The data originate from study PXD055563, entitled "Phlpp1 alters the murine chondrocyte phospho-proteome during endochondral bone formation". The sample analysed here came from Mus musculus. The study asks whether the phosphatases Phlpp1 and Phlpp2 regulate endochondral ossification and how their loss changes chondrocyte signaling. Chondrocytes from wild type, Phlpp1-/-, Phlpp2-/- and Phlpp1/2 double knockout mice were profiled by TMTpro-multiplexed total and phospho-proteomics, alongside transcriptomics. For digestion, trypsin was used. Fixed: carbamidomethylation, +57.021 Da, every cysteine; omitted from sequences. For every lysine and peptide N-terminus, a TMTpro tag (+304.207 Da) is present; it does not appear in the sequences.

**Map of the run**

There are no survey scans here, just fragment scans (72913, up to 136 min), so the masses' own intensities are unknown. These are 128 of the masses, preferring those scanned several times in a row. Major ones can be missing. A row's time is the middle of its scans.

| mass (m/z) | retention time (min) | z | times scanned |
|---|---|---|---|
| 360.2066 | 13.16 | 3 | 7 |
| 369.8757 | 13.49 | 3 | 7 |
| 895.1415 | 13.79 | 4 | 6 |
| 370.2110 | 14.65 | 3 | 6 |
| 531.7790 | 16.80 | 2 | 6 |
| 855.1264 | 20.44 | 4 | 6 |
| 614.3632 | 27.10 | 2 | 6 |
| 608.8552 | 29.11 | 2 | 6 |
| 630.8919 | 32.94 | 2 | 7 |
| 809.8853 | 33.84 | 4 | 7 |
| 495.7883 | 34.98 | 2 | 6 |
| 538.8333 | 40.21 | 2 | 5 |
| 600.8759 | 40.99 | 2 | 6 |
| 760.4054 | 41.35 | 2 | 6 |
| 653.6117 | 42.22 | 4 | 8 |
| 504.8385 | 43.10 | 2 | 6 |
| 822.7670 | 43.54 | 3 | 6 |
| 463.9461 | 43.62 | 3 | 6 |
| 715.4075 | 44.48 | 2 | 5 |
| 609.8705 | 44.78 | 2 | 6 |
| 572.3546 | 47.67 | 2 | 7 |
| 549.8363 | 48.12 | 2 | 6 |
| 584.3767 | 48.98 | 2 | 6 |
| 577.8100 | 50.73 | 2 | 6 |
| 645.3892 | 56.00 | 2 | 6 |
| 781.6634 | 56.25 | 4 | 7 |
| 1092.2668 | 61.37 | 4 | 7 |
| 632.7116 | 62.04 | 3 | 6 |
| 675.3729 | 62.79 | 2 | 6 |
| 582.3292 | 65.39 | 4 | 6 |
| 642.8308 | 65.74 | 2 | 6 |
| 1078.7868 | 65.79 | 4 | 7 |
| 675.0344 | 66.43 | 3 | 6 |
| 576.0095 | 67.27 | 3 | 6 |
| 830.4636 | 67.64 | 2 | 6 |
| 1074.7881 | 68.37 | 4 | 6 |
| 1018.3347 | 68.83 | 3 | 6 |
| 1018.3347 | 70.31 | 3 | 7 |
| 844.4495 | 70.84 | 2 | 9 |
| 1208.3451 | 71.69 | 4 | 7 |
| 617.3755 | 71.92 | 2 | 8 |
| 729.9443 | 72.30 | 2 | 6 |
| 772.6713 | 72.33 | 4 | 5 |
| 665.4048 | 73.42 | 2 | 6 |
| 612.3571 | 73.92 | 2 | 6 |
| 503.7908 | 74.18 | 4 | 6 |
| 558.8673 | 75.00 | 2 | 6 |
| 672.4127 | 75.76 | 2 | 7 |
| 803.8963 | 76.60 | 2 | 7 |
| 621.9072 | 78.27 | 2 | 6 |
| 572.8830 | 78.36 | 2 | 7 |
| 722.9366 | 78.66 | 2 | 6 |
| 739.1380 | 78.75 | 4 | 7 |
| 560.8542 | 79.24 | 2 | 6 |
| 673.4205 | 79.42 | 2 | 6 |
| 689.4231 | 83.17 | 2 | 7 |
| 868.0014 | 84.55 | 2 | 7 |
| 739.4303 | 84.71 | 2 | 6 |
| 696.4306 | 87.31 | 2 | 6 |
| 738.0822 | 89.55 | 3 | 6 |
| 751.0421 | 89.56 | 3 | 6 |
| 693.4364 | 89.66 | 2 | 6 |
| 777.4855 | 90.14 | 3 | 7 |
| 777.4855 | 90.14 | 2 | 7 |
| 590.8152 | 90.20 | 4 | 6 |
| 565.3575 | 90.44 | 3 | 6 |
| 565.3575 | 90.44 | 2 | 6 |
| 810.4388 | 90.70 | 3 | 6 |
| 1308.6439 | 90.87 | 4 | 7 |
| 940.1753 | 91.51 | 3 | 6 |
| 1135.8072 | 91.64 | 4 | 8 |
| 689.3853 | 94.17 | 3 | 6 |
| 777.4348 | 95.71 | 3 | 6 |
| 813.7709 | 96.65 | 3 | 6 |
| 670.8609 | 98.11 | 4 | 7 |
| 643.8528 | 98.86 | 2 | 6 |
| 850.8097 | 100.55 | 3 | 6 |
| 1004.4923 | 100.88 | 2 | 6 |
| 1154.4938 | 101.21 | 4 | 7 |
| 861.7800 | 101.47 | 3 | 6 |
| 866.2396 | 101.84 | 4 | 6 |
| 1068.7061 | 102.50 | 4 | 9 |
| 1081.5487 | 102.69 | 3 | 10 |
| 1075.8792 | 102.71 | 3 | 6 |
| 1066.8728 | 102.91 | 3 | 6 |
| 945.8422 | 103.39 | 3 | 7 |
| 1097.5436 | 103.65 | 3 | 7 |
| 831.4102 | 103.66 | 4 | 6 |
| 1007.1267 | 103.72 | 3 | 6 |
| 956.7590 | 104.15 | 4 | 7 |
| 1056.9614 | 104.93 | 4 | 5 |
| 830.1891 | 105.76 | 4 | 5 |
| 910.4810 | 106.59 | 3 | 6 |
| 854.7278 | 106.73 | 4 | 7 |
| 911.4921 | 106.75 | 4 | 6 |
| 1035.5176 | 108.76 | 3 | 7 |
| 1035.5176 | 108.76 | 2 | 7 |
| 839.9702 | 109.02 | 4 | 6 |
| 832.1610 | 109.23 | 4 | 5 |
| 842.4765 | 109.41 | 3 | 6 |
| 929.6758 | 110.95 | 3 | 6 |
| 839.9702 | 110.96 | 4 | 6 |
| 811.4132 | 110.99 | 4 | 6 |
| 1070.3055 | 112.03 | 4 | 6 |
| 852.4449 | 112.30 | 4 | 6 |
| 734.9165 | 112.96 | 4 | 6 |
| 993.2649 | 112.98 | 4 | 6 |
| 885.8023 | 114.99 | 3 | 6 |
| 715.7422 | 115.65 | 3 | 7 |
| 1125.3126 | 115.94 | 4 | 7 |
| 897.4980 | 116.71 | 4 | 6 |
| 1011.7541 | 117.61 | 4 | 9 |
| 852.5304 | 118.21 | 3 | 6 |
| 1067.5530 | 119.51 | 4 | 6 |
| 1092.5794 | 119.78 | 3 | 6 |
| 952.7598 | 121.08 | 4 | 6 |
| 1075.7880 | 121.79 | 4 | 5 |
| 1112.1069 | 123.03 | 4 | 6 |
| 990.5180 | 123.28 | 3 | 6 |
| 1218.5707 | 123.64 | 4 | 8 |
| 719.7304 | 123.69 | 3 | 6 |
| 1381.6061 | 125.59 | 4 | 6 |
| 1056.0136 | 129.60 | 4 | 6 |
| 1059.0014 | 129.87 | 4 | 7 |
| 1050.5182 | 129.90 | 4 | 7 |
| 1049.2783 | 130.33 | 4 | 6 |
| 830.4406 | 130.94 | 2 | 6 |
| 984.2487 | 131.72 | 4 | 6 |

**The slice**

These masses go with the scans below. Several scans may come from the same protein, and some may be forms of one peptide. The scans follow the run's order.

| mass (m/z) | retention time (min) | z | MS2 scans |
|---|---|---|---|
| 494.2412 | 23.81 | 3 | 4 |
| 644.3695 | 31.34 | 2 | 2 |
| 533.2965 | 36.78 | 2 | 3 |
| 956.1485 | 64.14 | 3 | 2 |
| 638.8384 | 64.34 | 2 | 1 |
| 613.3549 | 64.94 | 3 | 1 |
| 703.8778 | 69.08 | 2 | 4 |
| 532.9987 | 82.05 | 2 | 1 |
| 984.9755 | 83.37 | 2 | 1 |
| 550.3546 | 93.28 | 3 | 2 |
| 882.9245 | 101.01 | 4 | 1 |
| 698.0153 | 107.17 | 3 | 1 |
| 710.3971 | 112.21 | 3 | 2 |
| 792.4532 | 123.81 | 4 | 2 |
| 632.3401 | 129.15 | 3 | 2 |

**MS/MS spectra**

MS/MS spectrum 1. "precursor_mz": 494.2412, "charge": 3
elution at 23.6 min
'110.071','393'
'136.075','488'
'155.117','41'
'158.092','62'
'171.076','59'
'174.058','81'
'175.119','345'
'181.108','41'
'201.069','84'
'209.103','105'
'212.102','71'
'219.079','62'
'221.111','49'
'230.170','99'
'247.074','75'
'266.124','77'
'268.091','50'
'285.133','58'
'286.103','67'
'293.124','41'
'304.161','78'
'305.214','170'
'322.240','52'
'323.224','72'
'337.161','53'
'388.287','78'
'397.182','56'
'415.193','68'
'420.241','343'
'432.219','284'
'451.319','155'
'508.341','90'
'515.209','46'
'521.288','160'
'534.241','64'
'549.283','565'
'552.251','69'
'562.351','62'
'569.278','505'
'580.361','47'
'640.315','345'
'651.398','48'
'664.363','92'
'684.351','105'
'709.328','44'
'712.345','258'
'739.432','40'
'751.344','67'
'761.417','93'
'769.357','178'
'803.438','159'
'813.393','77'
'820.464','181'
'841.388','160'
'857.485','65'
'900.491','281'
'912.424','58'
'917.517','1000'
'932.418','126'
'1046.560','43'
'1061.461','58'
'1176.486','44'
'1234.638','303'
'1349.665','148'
Interpreted peaks: 175.119 y1, 304.161 y2, 432.219 y3, 569.278 y4, 640.315 y5, 769.357 y6, 932.418 y7, 1061.461 y8, 420.241 b1, 549.283 b2, 712.345 b3, 841.388 b4, 912.424 b5, 158.092 y1-NH3, 415.193 y3-NH3, 552.251 y4-NH3, 751.344 y6-H2O, 521.288 a2, 684.351 a3, 813.393 a4, 181.108 AH-CO internal, 209.103 AH internal, 266.124 HQ internal, 337.161 AHQ internal, 110.071 Imm-H, 136.075 Imm-Y, 305.214 intact tag
Call: DEYEAHQER, 90%

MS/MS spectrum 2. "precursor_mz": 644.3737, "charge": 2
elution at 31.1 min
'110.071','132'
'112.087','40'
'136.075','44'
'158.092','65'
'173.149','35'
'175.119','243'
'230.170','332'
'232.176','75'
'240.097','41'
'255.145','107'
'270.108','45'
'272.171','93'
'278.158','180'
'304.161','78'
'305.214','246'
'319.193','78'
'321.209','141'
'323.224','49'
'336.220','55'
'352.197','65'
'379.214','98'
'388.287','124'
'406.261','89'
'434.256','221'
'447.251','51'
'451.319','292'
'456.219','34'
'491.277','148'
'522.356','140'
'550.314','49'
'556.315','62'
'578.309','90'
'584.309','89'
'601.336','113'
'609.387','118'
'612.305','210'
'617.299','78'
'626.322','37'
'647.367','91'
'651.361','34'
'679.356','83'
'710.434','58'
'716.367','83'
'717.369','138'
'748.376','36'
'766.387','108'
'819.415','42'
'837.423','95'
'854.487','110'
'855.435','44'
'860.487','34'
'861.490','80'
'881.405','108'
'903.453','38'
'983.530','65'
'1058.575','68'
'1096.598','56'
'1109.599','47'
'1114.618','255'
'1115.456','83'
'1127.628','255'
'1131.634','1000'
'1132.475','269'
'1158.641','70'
Interpreted peaks: 451.319 y1, 522.356 y2, 609.387 y3, 710.434 y4, 854.487 y6, 434.256 b1, 491.277 b2, 578.309 b3, 679.356 b4, 766.387 b5, 837.423 b6, 748.376 b5-H2O, 819.415 b6-H2O, 406.261 a1, 550.314 a3, 651.361 a4, 305.214 intact tag
Call: EGSTSAK, 99%

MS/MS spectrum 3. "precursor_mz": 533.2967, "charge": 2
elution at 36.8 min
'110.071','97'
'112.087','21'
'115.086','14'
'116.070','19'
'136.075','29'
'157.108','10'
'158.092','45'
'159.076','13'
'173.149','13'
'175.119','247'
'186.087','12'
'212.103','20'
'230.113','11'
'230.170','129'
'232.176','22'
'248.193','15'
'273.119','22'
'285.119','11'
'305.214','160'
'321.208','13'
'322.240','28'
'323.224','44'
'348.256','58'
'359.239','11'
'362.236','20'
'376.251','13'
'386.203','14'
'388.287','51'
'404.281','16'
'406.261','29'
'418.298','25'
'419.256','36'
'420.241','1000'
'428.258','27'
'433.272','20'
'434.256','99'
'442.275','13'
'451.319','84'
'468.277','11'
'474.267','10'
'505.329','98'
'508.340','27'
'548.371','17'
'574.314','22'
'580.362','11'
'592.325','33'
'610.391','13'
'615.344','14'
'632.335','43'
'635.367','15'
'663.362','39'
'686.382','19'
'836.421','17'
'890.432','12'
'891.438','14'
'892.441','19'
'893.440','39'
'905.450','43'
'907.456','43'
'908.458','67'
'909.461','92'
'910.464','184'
Interpreted peaks: none
Call: unidentified

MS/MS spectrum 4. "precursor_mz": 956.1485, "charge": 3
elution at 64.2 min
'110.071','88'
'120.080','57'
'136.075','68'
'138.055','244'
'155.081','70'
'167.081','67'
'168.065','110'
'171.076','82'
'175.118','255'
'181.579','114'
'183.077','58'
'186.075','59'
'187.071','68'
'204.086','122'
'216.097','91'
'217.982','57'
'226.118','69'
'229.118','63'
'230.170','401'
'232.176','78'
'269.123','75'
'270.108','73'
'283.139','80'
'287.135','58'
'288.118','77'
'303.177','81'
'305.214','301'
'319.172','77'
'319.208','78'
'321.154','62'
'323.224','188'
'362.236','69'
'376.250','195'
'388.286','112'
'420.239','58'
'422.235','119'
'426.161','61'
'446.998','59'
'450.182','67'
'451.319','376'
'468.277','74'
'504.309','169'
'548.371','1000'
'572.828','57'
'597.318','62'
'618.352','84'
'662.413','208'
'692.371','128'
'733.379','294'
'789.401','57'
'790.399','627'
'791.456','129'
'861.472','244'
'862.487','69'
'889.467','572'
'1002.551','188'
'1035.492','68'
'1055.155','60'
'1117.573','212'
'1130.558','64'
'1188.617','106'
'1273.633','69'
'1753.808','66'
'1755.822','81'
Interpreted peaks: 451.319 y1, 548.371 y2, 662.413 y3, 791.456 y4, 862.487 y5, 376.250 b1, 504.309 b2, 618.352 b4, 733.379 b5, 790.399 b6, 889.467 b7, 1002.551 b8, 1117.573 b9, 1188.617 b10, 861.472 a7, 187.071 DA internal, 216.097 NT internal, 229.118 LD internal, 269.123 ANT-H2O internal, 270.108 DAT-H2O internal, 287.135 ANT internal, 288.118 DAT internal, 305.214 intact tag
Call: AQGGDGVLDATGEEANTNAENPK, 99%

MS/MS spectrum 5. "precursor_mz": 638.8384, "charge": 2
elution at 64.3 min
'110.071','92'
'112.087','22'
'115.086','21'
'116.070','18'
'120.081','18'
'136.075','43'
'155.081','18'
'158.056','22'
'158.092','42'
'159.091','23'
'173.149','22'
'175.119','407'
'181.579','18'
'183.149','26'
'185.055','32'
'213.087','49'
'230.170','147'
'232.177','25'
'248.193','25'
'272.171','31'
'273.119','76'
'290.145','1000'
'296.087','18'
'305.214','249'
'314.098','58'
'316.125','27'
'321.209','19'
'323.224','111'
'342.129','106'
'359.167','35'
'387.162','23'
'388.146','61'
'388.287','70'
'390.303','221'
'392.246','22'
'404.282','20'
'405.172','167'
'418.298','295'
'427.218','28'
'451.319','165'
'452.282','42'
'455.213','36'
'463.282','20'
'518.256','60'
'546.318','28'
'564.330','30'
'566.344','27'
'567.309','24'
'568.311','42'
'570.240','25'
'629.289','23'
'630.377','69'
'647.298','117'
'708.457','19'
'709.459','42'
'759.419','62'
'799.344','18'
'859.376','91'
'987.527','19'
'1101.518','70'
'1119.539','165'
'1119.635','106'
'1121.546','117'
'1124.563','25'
Interpreted peaks: 175.119 y1, 290.145 y2, 405.172 y3, 518.256 y4, 647.298 y5, 859.376 y7, 418.298 b1, 630.377 b3, 759.419 b4, 987.527 b6, 158.092 y1-NH3, 273.119 y2-NH3, 387.162 y3-H2O, 388.146 y3-NH3, 629.289 y5-H2O, 390.303 a1, 213.087 PD internal, 342.129 PDE internal, 455.213 PDEI internal, 570.240 PDEIN[Deamidated] internal, 112.087 Imm-R-NH3, 305.214 intact tag
Call: IPDEIN[Deamidated]DR, 99%

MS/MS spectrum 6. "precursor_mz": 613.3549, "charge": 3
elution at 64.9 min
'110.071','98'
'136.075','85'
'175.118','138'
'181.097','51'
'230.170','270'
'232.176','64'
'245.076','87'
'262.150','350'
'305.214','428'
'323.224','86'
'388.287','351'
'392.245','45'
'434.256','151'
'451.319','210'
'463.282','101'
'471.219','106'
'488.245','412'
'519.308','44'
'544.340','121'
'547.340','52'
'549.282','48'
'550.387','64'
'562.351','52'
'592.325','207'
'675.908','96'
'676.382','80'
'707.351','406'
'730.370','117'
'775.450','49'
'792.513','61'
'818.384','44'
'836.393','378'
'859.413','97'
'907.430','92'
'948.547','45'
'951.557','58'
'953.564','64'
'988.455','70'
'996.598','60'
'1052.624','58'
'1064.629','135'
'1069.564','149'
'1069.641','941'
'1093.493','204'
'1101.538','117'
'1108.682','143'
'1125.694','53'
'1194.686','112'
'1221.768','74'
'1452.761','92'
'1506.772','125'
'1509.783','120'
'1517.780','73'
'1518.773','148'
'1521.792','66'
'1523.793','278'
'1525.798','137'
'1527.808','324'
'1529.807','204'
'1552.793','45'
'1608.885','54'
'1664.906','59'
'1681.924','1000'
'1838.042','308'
Interpreted peaks: 175.118 y1, 262.150 y2, 488.245 y4, 730.370 y6, 859.413 y7, 988.455 y8, 1101.538 y9, 1108.682 b4, 1221.768 b5, 675.908 b6++, 471.219 y4-NH3, 1838.042 precursor, 305.214 intact tag
Call: KLEELEPESR, 99%

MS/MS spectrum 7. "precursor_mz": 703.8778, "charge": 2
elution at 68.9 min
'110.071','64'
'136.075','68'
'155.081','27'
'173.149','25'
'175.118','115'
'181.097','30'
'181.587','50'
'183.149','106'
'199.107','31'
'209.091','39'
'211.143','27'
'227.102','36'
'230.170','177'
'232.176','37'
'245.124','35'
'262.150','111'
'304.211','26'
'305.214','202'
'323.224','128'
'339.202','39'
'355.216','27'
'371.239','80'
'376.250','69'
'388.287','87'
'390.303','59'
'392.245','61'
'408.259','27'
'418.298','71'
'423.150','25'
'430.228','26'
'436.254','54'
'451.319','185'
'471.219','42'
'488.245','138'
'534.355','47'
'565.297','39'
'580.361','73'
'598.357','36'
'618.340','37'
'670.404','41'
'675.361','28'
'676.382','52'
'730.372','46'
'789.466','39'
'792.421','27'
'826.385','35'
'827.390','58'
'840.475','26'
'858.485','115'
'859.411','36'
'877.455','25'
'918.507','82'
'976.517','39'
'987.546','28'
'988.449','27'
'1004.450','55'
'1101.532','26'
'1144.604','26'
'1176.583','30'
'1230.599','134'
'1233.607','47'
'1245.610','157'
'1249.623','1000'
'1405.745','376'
Interpreted peaks: 175.118 y1, 262.150 y2, 488.245 y4, 730.372 y6, 859.411 y7, 988.449 y8, 418.298 b1, 676.382 b3, 789.466 b4, 918.507 b5, 1144.604 b7, 245.124 y2-NH3, 471.219 y4-NH3, 390.303 a1, 1405.745 precursor, 305.214 intact tag
Call: LEELEPESR picked at isotope +1, 99%

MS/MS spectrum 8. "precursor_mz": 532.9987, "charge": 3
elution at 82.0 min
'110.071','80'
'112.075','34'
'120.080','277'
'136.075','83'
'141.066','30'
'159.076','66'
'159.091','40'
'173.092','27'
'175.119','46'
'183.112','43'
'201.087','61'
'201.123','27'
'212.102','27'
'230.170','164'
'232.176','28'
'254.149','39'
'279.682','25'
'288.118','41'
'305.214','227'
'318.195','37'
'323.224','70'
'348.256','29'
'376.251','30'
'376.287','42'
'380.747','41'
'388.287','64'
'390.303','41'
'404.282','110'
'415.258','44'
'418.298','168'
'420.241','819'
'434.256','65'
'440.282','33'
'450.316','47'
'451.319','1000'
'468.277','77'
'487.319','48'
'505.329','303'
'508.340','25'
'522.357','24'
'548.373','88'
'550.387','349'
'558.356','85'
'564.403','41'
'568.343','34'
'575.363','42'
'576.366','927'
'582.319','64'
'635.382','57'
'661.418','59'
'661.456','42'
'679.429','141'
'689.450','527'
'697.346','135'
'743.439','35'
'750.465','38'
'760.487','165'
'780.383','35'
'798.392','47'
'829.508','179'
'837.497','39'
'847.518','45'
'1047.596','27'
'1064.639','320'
Interpreted peaks: 451.319 y1, 550.387 y2, 679.429 y3, 750.465 y4, 837.497 y5, 418.298 b1, 505.329 b2, 576.366 b3, 689.450 b4, 760.487 b5, 847.518 b6, 1047.596 b8, 661.418 y3-H2O, 487.319 b2-H2O, 558.356 b3-H2O, 829.508 b6-H2O, 390.303 a1, 548.373 a3, 661.456 a4, 141.066 SA-H2O internal, 159.076 SA internal, 173.092 AE-CO internal, 201.087 AE internal, 288.118 SAE internal, 305.214 intact tag
Call: ISAIASAEVK, 99%

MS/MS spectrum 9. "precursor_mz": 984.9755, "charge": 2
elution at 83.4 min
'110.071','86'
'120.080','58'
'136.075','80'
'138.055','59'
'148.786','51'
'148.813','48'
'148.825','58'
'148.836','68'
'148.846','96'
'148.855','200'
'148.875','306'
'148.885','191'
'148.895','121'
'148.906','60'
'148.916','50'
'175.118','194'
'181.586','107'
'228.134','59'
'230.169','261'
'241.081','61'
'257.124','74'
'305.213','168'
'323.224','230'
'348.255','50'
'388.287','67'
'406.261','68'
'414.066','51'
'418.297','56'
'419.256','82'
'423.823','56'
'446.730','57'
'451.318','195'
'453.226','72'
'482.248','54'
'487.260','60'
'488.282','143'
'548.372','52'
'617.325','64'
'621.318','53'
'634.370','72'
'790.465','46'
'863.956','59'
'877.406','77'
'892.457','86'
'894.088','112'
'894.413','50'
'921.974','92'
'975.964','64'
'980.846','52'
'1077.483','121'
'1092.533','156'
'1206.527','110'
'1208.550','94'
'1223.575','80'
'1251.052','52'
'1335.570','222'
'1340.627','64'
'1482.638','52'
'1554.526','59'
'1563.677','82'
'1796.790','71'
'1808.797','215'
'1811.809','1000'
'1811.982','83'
Interpreted peaks: 175.118 y1, 488.282 y4, 617.325 y5, 877.406 y7, 1077.483 y9, 1206.527 y10, 1335.570 y11, 1563.677 y13, 406.261 b1, 634.370 b3, 892.457 b5, 1092.533 b7, 1223.575 b8, 975.964 precursor-H2O++, 305.213 intact tag
Call: TIDEEAEMEELAER, 99%

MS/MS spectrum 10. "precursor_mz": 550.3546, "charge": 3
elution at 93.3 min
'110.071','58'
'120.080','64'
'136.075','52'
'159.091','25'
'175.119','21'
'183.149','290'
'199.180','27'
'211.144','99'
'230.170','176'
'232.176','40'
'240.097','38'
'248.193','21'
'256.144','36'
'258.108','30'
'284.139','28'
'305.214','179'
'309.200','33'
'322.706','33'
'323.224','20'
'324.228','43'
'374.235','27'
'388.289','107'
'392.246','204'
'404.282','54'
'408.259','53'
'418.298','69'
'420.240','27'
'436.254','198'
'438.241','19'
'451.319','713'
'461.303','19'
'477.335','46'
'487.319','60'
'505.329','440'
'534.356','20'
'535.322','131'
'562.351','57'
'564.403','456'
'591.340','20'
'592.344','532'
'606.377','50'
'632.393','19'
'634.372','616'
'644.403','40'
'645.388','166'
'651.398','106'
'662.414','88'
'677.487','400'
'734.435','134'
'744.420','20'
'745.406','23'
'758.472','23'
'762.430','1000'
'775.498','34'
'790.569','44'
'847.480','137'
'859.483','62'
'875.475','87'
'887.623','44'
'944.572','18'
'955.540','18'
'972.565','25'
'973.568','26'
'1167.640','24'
Interpreted peaks: 451.319 y1, 564.403 y2, 677.487 y3, 790.569 y4, 887.623 y5, 392.246 b1, 505.329 b2, 634.372 b3, 762.430 b4, 859.483 b5, 972.565 b6, 487.319 b2-H2O, 744.420 b4-H2O, 745.406 b4-NH3, 955.540 b6-NH3, 477.335 a2, 606.377 a3, 734.435 a4, 944.572 a6, 183.149 PI-CO internal, 211.144 PI internal, 240.097 EQ-H2O internal, 258.108 EQ internal, 324.228 PIL internal, 305.214 intact tag, 973.568 b6 M+1
Call: SIEQPILLK, 99%

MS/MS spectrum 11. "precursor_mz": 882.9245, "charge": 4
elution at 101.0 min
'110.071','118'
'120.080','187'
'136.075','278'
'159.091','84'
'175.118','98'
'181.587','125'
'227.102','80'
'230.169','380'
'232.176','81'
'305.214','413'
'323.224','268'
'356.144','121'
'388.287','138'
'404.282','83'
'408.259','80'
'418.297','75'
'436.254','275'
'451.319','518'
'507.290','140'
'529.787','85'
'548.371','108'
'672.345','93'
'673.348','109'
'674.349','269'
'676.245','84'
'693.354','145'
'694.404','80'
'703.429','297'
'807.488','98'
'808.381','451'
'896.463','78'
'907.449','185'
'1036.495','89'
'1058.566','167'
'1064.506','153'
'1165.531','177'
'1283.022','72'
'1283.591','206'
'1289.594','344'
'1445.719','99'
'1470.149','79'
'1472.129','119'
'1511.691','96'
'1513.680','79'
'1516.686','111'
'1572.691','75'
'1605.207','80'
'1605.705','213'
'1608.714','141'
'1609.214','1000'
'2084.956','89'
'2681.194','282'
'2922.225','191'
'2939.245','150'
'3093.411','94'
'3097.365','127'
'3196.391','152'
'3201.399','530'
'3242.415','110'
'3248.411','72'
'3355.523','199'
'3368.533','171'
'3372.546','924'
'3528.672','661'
Interpreted peaks: 451.319 y1, 694.404 y3, 807.488 y4, 1445.719 y9, 1511.691 y22++, 3093.411 y23, 436.254 b1, 507.290 b2, 693.354 b4, 808.381 b5, 907.449 b6, 1036.495 b7, 1165.531 b8, 408.259 a1, 3528.672 precursor, 120.080 Imm-F, 136.075 Imm-Y, 305.214 intact tag
Call: MAADDVEEYMIERPEPEFQDLNEK with a sodium ion in place of a proton (+21.982 Da) (unlocalised), 40%

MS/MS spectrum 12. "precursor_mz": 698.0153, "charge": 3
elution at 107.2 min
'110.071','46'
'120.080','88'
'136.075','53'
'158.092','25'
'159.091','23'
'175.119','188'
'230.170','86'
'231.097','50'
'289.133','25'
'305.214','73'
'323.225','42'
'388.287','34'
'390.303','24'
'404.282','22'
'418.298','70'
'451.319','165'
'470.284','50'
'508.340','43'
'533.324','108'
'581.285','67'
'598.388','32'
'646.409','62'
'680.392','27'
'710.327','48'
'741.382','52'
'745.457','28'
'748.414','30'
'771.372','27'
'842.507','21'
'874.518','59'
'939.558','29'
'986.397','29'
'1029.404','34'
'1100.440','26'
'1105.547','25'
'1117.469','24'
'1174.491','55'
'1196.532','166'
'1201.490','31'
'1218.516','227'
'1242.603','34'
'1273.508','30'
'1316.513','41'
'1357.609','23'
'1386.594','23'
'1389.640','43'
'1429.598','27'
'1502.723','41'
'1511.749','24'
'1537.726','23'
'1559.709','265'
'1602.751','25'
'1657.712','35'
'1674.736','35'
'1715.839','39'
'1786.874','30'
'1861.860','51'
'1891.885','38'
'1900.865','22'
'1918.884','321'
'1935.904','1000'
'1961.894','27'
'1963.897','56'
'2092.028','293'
Interpreted peaks: 175.119 y1, 581.285 y5, 710.327 y6, 1117.469 y10, 1218.516 y11, 1559.709 y14, 1674.736 y15, 418.298 b1, 533.324 b2, 646.409 b3, 874.518 b5, 1511.749 b11, 1715.839 b13, 1786.874 b14, 158.092 y1-NH3, 289.133 y2-NH3, 1029.404 y9-NH3, 1100.440 y10-NH3, 1201.490 y11-NH3, 1316.513 y12-NH3, 1429.598 y13-NH3, 1657.712 y15-NH3, 390.303 a1, 2092.028 precursor, 120.080 Imm-F, 305.214 intact tag
Call: LDILDTAGQEEFGAMR with a sodium ion in place of a proton (+21.982 Da); the site is not settled, 90%

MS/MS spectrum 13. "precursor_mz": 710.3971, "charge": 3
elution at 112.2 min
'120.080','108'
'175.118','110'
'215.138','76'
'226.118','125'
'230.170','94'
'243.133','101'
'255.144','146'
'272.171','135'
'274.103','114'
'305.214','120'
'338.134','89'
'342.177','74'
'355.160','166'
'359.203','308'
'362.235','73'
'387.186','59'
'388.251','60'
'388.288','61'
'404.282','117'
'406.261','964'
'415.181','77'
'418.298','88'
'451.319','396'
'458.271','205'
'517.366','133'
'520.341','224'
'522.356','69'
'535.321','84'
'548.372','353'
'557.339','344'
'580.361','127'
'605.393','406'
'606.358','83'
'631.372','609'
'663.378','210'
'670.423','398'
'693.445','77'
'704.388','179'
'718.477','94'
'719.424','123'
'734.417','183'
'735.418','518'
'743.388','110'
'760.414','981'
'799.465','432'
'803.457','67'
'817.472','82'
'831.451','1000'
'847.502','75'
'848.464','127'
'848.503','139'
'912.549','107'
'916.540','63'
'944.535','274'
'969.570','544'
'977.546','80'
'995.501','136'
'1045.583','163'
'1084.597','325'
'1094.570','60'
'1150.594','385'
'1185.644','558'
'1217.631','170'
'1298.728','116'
Interpreted peaks: 175.118 y1, 272.171 y2, 359.203 y3, 458.271 y4, 557.339 y5, 670.423 y6, 799.465 y7, 912.549 y8, 969.570 y9, 1084.597 y10, 1185.644 y11, 1298.728 y12, 406.261 b1, 631.372 b3, 760.414 b4, 831.451 b5, 944.535 b6, 1045.583 b7, 1217.631 b9, 255.144 y2-NH3, 342.177 y3-NH3, 743.388 b4-NH3, 803.457 a5, 916.540 a6, 704.388 precursor-H2O+++, 215.138 IT internal, 226.118 PQ internal, 243.133 LE internal, 274.103 TDG internal, 355.160 PQE internal, 387.186 ITDG internal, 415.181 DGLE internal, 305.214 intact tag
Call: TPQEAITDGLEIVVSPR, 99%
Probable second peptide in the scan: VMAGALEGDLFIGPK [z=3] - 451.319 y1, 535.321 b2, 548.372 y2, 605.393 y3, 606.358 b3, 663.378 b4, 718.477 y4, 734.417 b5, 847.502 b6

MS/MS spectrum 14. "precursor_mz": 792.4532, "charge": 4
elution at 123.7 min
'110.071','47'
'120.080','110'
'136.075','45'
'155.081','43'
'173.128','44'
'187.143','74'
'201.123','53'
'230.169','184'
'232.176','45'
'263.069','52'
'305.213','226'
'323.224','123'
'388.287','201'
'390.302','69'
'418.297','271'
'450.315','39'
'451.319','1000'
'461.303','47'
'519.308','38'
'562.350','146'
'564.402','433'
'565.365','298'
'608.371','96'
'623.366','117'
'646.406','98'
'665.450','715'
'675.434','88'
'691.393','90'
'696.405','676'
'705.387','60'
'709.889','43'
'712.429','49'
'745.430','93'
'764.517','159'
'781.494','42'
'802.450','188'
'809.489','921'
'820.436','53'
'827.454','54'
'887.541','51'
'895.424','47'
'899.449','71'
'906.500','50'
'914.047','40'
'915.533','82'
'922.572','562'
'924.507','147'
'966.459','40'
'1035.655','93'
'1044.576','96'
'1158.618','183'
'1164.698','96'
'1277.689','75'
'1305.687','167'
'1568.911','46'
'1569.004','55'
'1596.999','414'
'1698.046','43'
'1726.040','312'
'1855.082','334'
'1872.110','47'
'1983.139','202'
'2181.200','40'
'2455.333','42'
Interpreted peaks: 451.319 y1, 564.402 y2, 665.450 y3, 764.517 y4, 519.308 y7++, 418.297 b1, 565.365 b2, 696.405 b3, 809.489 b4, 922.572 b5, 1035.655 b6, 1164.698 b7, 1596.999 b8, 1726.040 b9, 1855.082 b10, 1983.139 b11, 2181.200 b13-CH4SO, 390.302 a1, 781.494 a4, 1569.004 a8, 1698.046 a9, 173.128 TV-CO internal, 201.123 TV internal, 263.069 M[Oxidation]D internal, 562.350 EK internal, 675.434 LEK internal, 691.393 EKE internal, 820.436 EKEE internal, 120.080 Imm-F, 305.213 intact tag
Call: LFMLLLEKEEQM[Oxidation]DGTVTLK, 95%

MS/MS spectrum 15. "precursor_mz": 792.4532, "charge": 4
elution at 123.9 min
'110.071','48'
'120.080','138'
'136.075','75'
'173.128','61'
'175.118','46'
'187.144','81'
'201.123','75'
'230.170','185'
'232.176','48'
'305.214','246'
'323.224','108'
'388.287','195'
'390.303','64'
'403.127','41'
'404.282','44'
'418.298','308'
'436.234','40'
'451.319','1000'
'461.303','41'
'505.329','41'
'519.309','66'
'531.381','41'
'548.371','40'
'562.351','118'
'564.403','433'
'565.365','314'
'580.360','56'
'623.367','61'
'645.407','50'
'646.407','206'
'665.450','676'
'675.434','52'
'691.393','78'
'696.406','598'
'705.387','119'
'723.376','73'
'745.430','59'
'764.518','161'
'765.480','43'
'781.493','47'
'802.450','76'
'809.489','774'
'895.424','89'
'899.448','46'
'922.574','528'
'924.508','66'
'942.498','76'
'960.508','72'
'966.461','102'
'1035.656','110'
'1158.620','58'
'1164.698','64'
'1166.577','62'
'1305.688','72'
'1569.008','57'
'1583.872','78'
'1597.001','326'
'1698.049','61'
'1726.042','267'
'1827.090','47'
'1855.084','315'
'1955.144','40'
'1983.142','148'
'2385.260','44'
The same precursor as scan 14 and at about the same time. Shared peaks include that scan's b9, b10, b11, y1, y2, y3, y4 and y7++.
Interpreted peaks: 451.319 y1, 564.403 y2, 665.450 y3, 764.518 y4, 519.309 y7++, 418.298 b1, 565.365 b2, 696.406 b3, 809.489 b4, 922.574 b5, 1035.656 b6, 1164.698 b7, 1597.001 b8, 1726.042 b9, 1855.084 b10, 1983.142 b11, 2385.260 b15-H2O, 390.303 a1, 781.493 a4, 1569.008 a8, 1698.049 a9, 1827.090 a10, 1955.144 a11, 173.128 TV-CO internal, 201.123 TV internal, 562.351 EK internal, 675.434 LEK internal, 691.393 EKE internal, 120.080 Imm-F, 305.214 intact tag
Call: LFMLLLEKEEQM[Oxidation]DGTVTLK, 98%

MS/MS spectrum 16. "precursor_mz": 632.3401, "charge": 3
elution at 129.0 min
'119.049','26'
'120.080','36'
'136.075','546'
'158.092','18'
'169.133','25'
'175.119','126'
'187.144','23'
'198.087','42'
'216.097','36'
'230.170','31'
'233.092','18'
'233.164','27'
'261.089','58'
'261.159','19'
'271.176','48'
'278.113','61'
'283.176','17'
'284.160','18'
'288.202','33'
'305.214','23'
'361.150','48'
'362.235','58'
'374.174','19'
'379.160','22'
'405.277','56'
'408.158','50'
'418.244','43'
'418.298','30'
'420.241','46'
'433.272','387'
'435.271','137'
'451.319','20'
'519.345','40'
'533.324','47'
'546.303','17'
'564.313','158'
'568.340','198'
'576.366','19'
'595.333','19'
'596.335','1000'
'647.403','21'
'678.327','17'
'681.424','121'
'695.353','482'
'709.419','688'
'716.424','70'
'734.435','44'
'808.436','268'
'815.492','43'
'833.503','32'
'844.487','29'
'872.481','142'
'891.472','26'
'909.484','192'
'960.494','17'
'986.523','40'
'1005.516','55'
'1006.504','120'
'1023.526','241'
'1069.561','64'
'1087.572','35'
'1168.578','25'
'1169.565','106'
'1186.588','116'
Interpreted peaks: 175.119 y1, 288.202 y2, 435.271 y3, 564.313 y4, 695.353 y5, 808.436 y6, 909.484 y7, 1023.526 y8, 1186.588 y9, 362.235 b1, 433.272 b2, 596.335 b3, 709.419 b4, 872.481 b5, 986.523 b6, 1087.572 b7, 158.092 y1-NH3, 271.176 y2-NH3, 418.244 y3-NH3, 546.303 y4-H2O, 678.327 y5-NH3, 891.472 y7-H2O, 1005.516 y8-H2O, 1006.504 y8-NH3, 1168.578 y9-H2O, 1169.565 y9-NH3, 1069.561 b7-H2O, 405.277 a2, 568.340 a3, 681.424 a4, 844.487 a5, 198.087 NT-H2O internal, 216.097 NT internal, 233.164 FI-CO internal, 261.089 ME internal, 261.159 FI internal, 278.113 YN internal, 361.150 YNT-H2O internal, 374.174 LME internal, 379.160 YNT internal, 408.158 MEF internal, 120.080 Imm-F, 136.075 Imm-Y, 305.214 intact tag
Call: GAYIYNTLMEFIR, 99%

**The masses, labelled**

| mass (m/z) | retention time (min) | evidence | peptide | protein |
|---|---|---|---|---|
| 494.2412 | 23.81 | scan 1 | DEYEAHQER | Rnf2 |
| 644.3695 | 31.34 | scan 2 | EGSTSAK | Herc1 |
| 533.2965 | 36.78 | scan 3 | no label | - |
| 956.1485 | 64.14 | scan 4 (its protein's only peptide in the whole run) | AQGGDGVLDATGEEANTNAENPK | Dhx57 (rests on one peptide) |
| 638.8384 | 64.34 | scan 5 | IPDEIN[Deamidated]DR | Pdcd10 |
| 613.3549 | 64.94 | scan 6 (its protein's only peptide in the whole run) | KLEELEPESR | Mrpl54 (rests on one peptide) |
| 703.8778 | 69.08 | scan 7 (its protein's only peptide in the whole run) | LEELEPESR picked at isotope +1 | Mrpl54 (rests on one peptide) |
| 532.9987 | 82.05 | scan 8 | ISAIASAEVK | Rasa3 |
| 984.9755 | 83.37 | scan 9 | TIDEEAEMEELAER | Herc1 |
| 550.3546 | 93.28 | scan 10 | SIEQPILLK | Rasa3 |
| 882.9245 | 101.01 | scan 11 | MAADDVEEYMIERPEPEFQDLNEK and a sodium ion in place of a proton (+21.982 Da), position not fixed by the fragments (only a guess) | Pdcd10, if the peptide is right |
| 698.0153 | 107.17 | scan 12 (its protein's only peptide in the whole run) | LDILDTAGQEEFGAMR and a sodium ion in place of a proton (+21.982 Da), position not fixed by the fragments | Rras (or a close relative) (rests on one peptide) |
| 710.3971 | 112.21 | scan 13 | TPQEAITDGLEIVVSPR | Rnf2 |
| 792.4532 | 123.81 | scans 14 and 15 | LFMLLLEKEEQM[Oxidation]DGTVTLK | Ddb1 |
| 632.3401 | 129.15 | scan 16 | GAYIYNTLMEFIR | Tars1 |

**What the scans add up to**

- Scans 1 and 13: 2 peptides of E3 ubiquitin-protein ligase RING2 (Rnf2, Q9CQJ4). These scans cover residues 27-43 and 118-126 of its 336 residues.
- Scans 2 and 9: 2 peptides of HECT-type E3 ubiquitin transferase (Herc1, E9PZP8). These scans cover residues 1346-1359 and 2338-2344 of its 4859 residues.
- Scans 6 and 7: 2 peptides of Large ribosomal subunit protein mL54 (Mrpl54, Q9CPW3). These scans cover residues 103-112 of its 135 residues.
- Scans 8 and 10: 2 peptides of Ras GTPase-activating protein 3 (Rasa3, Q60790). These scans cover residues 352-361 and 571-579 of its 834 residues.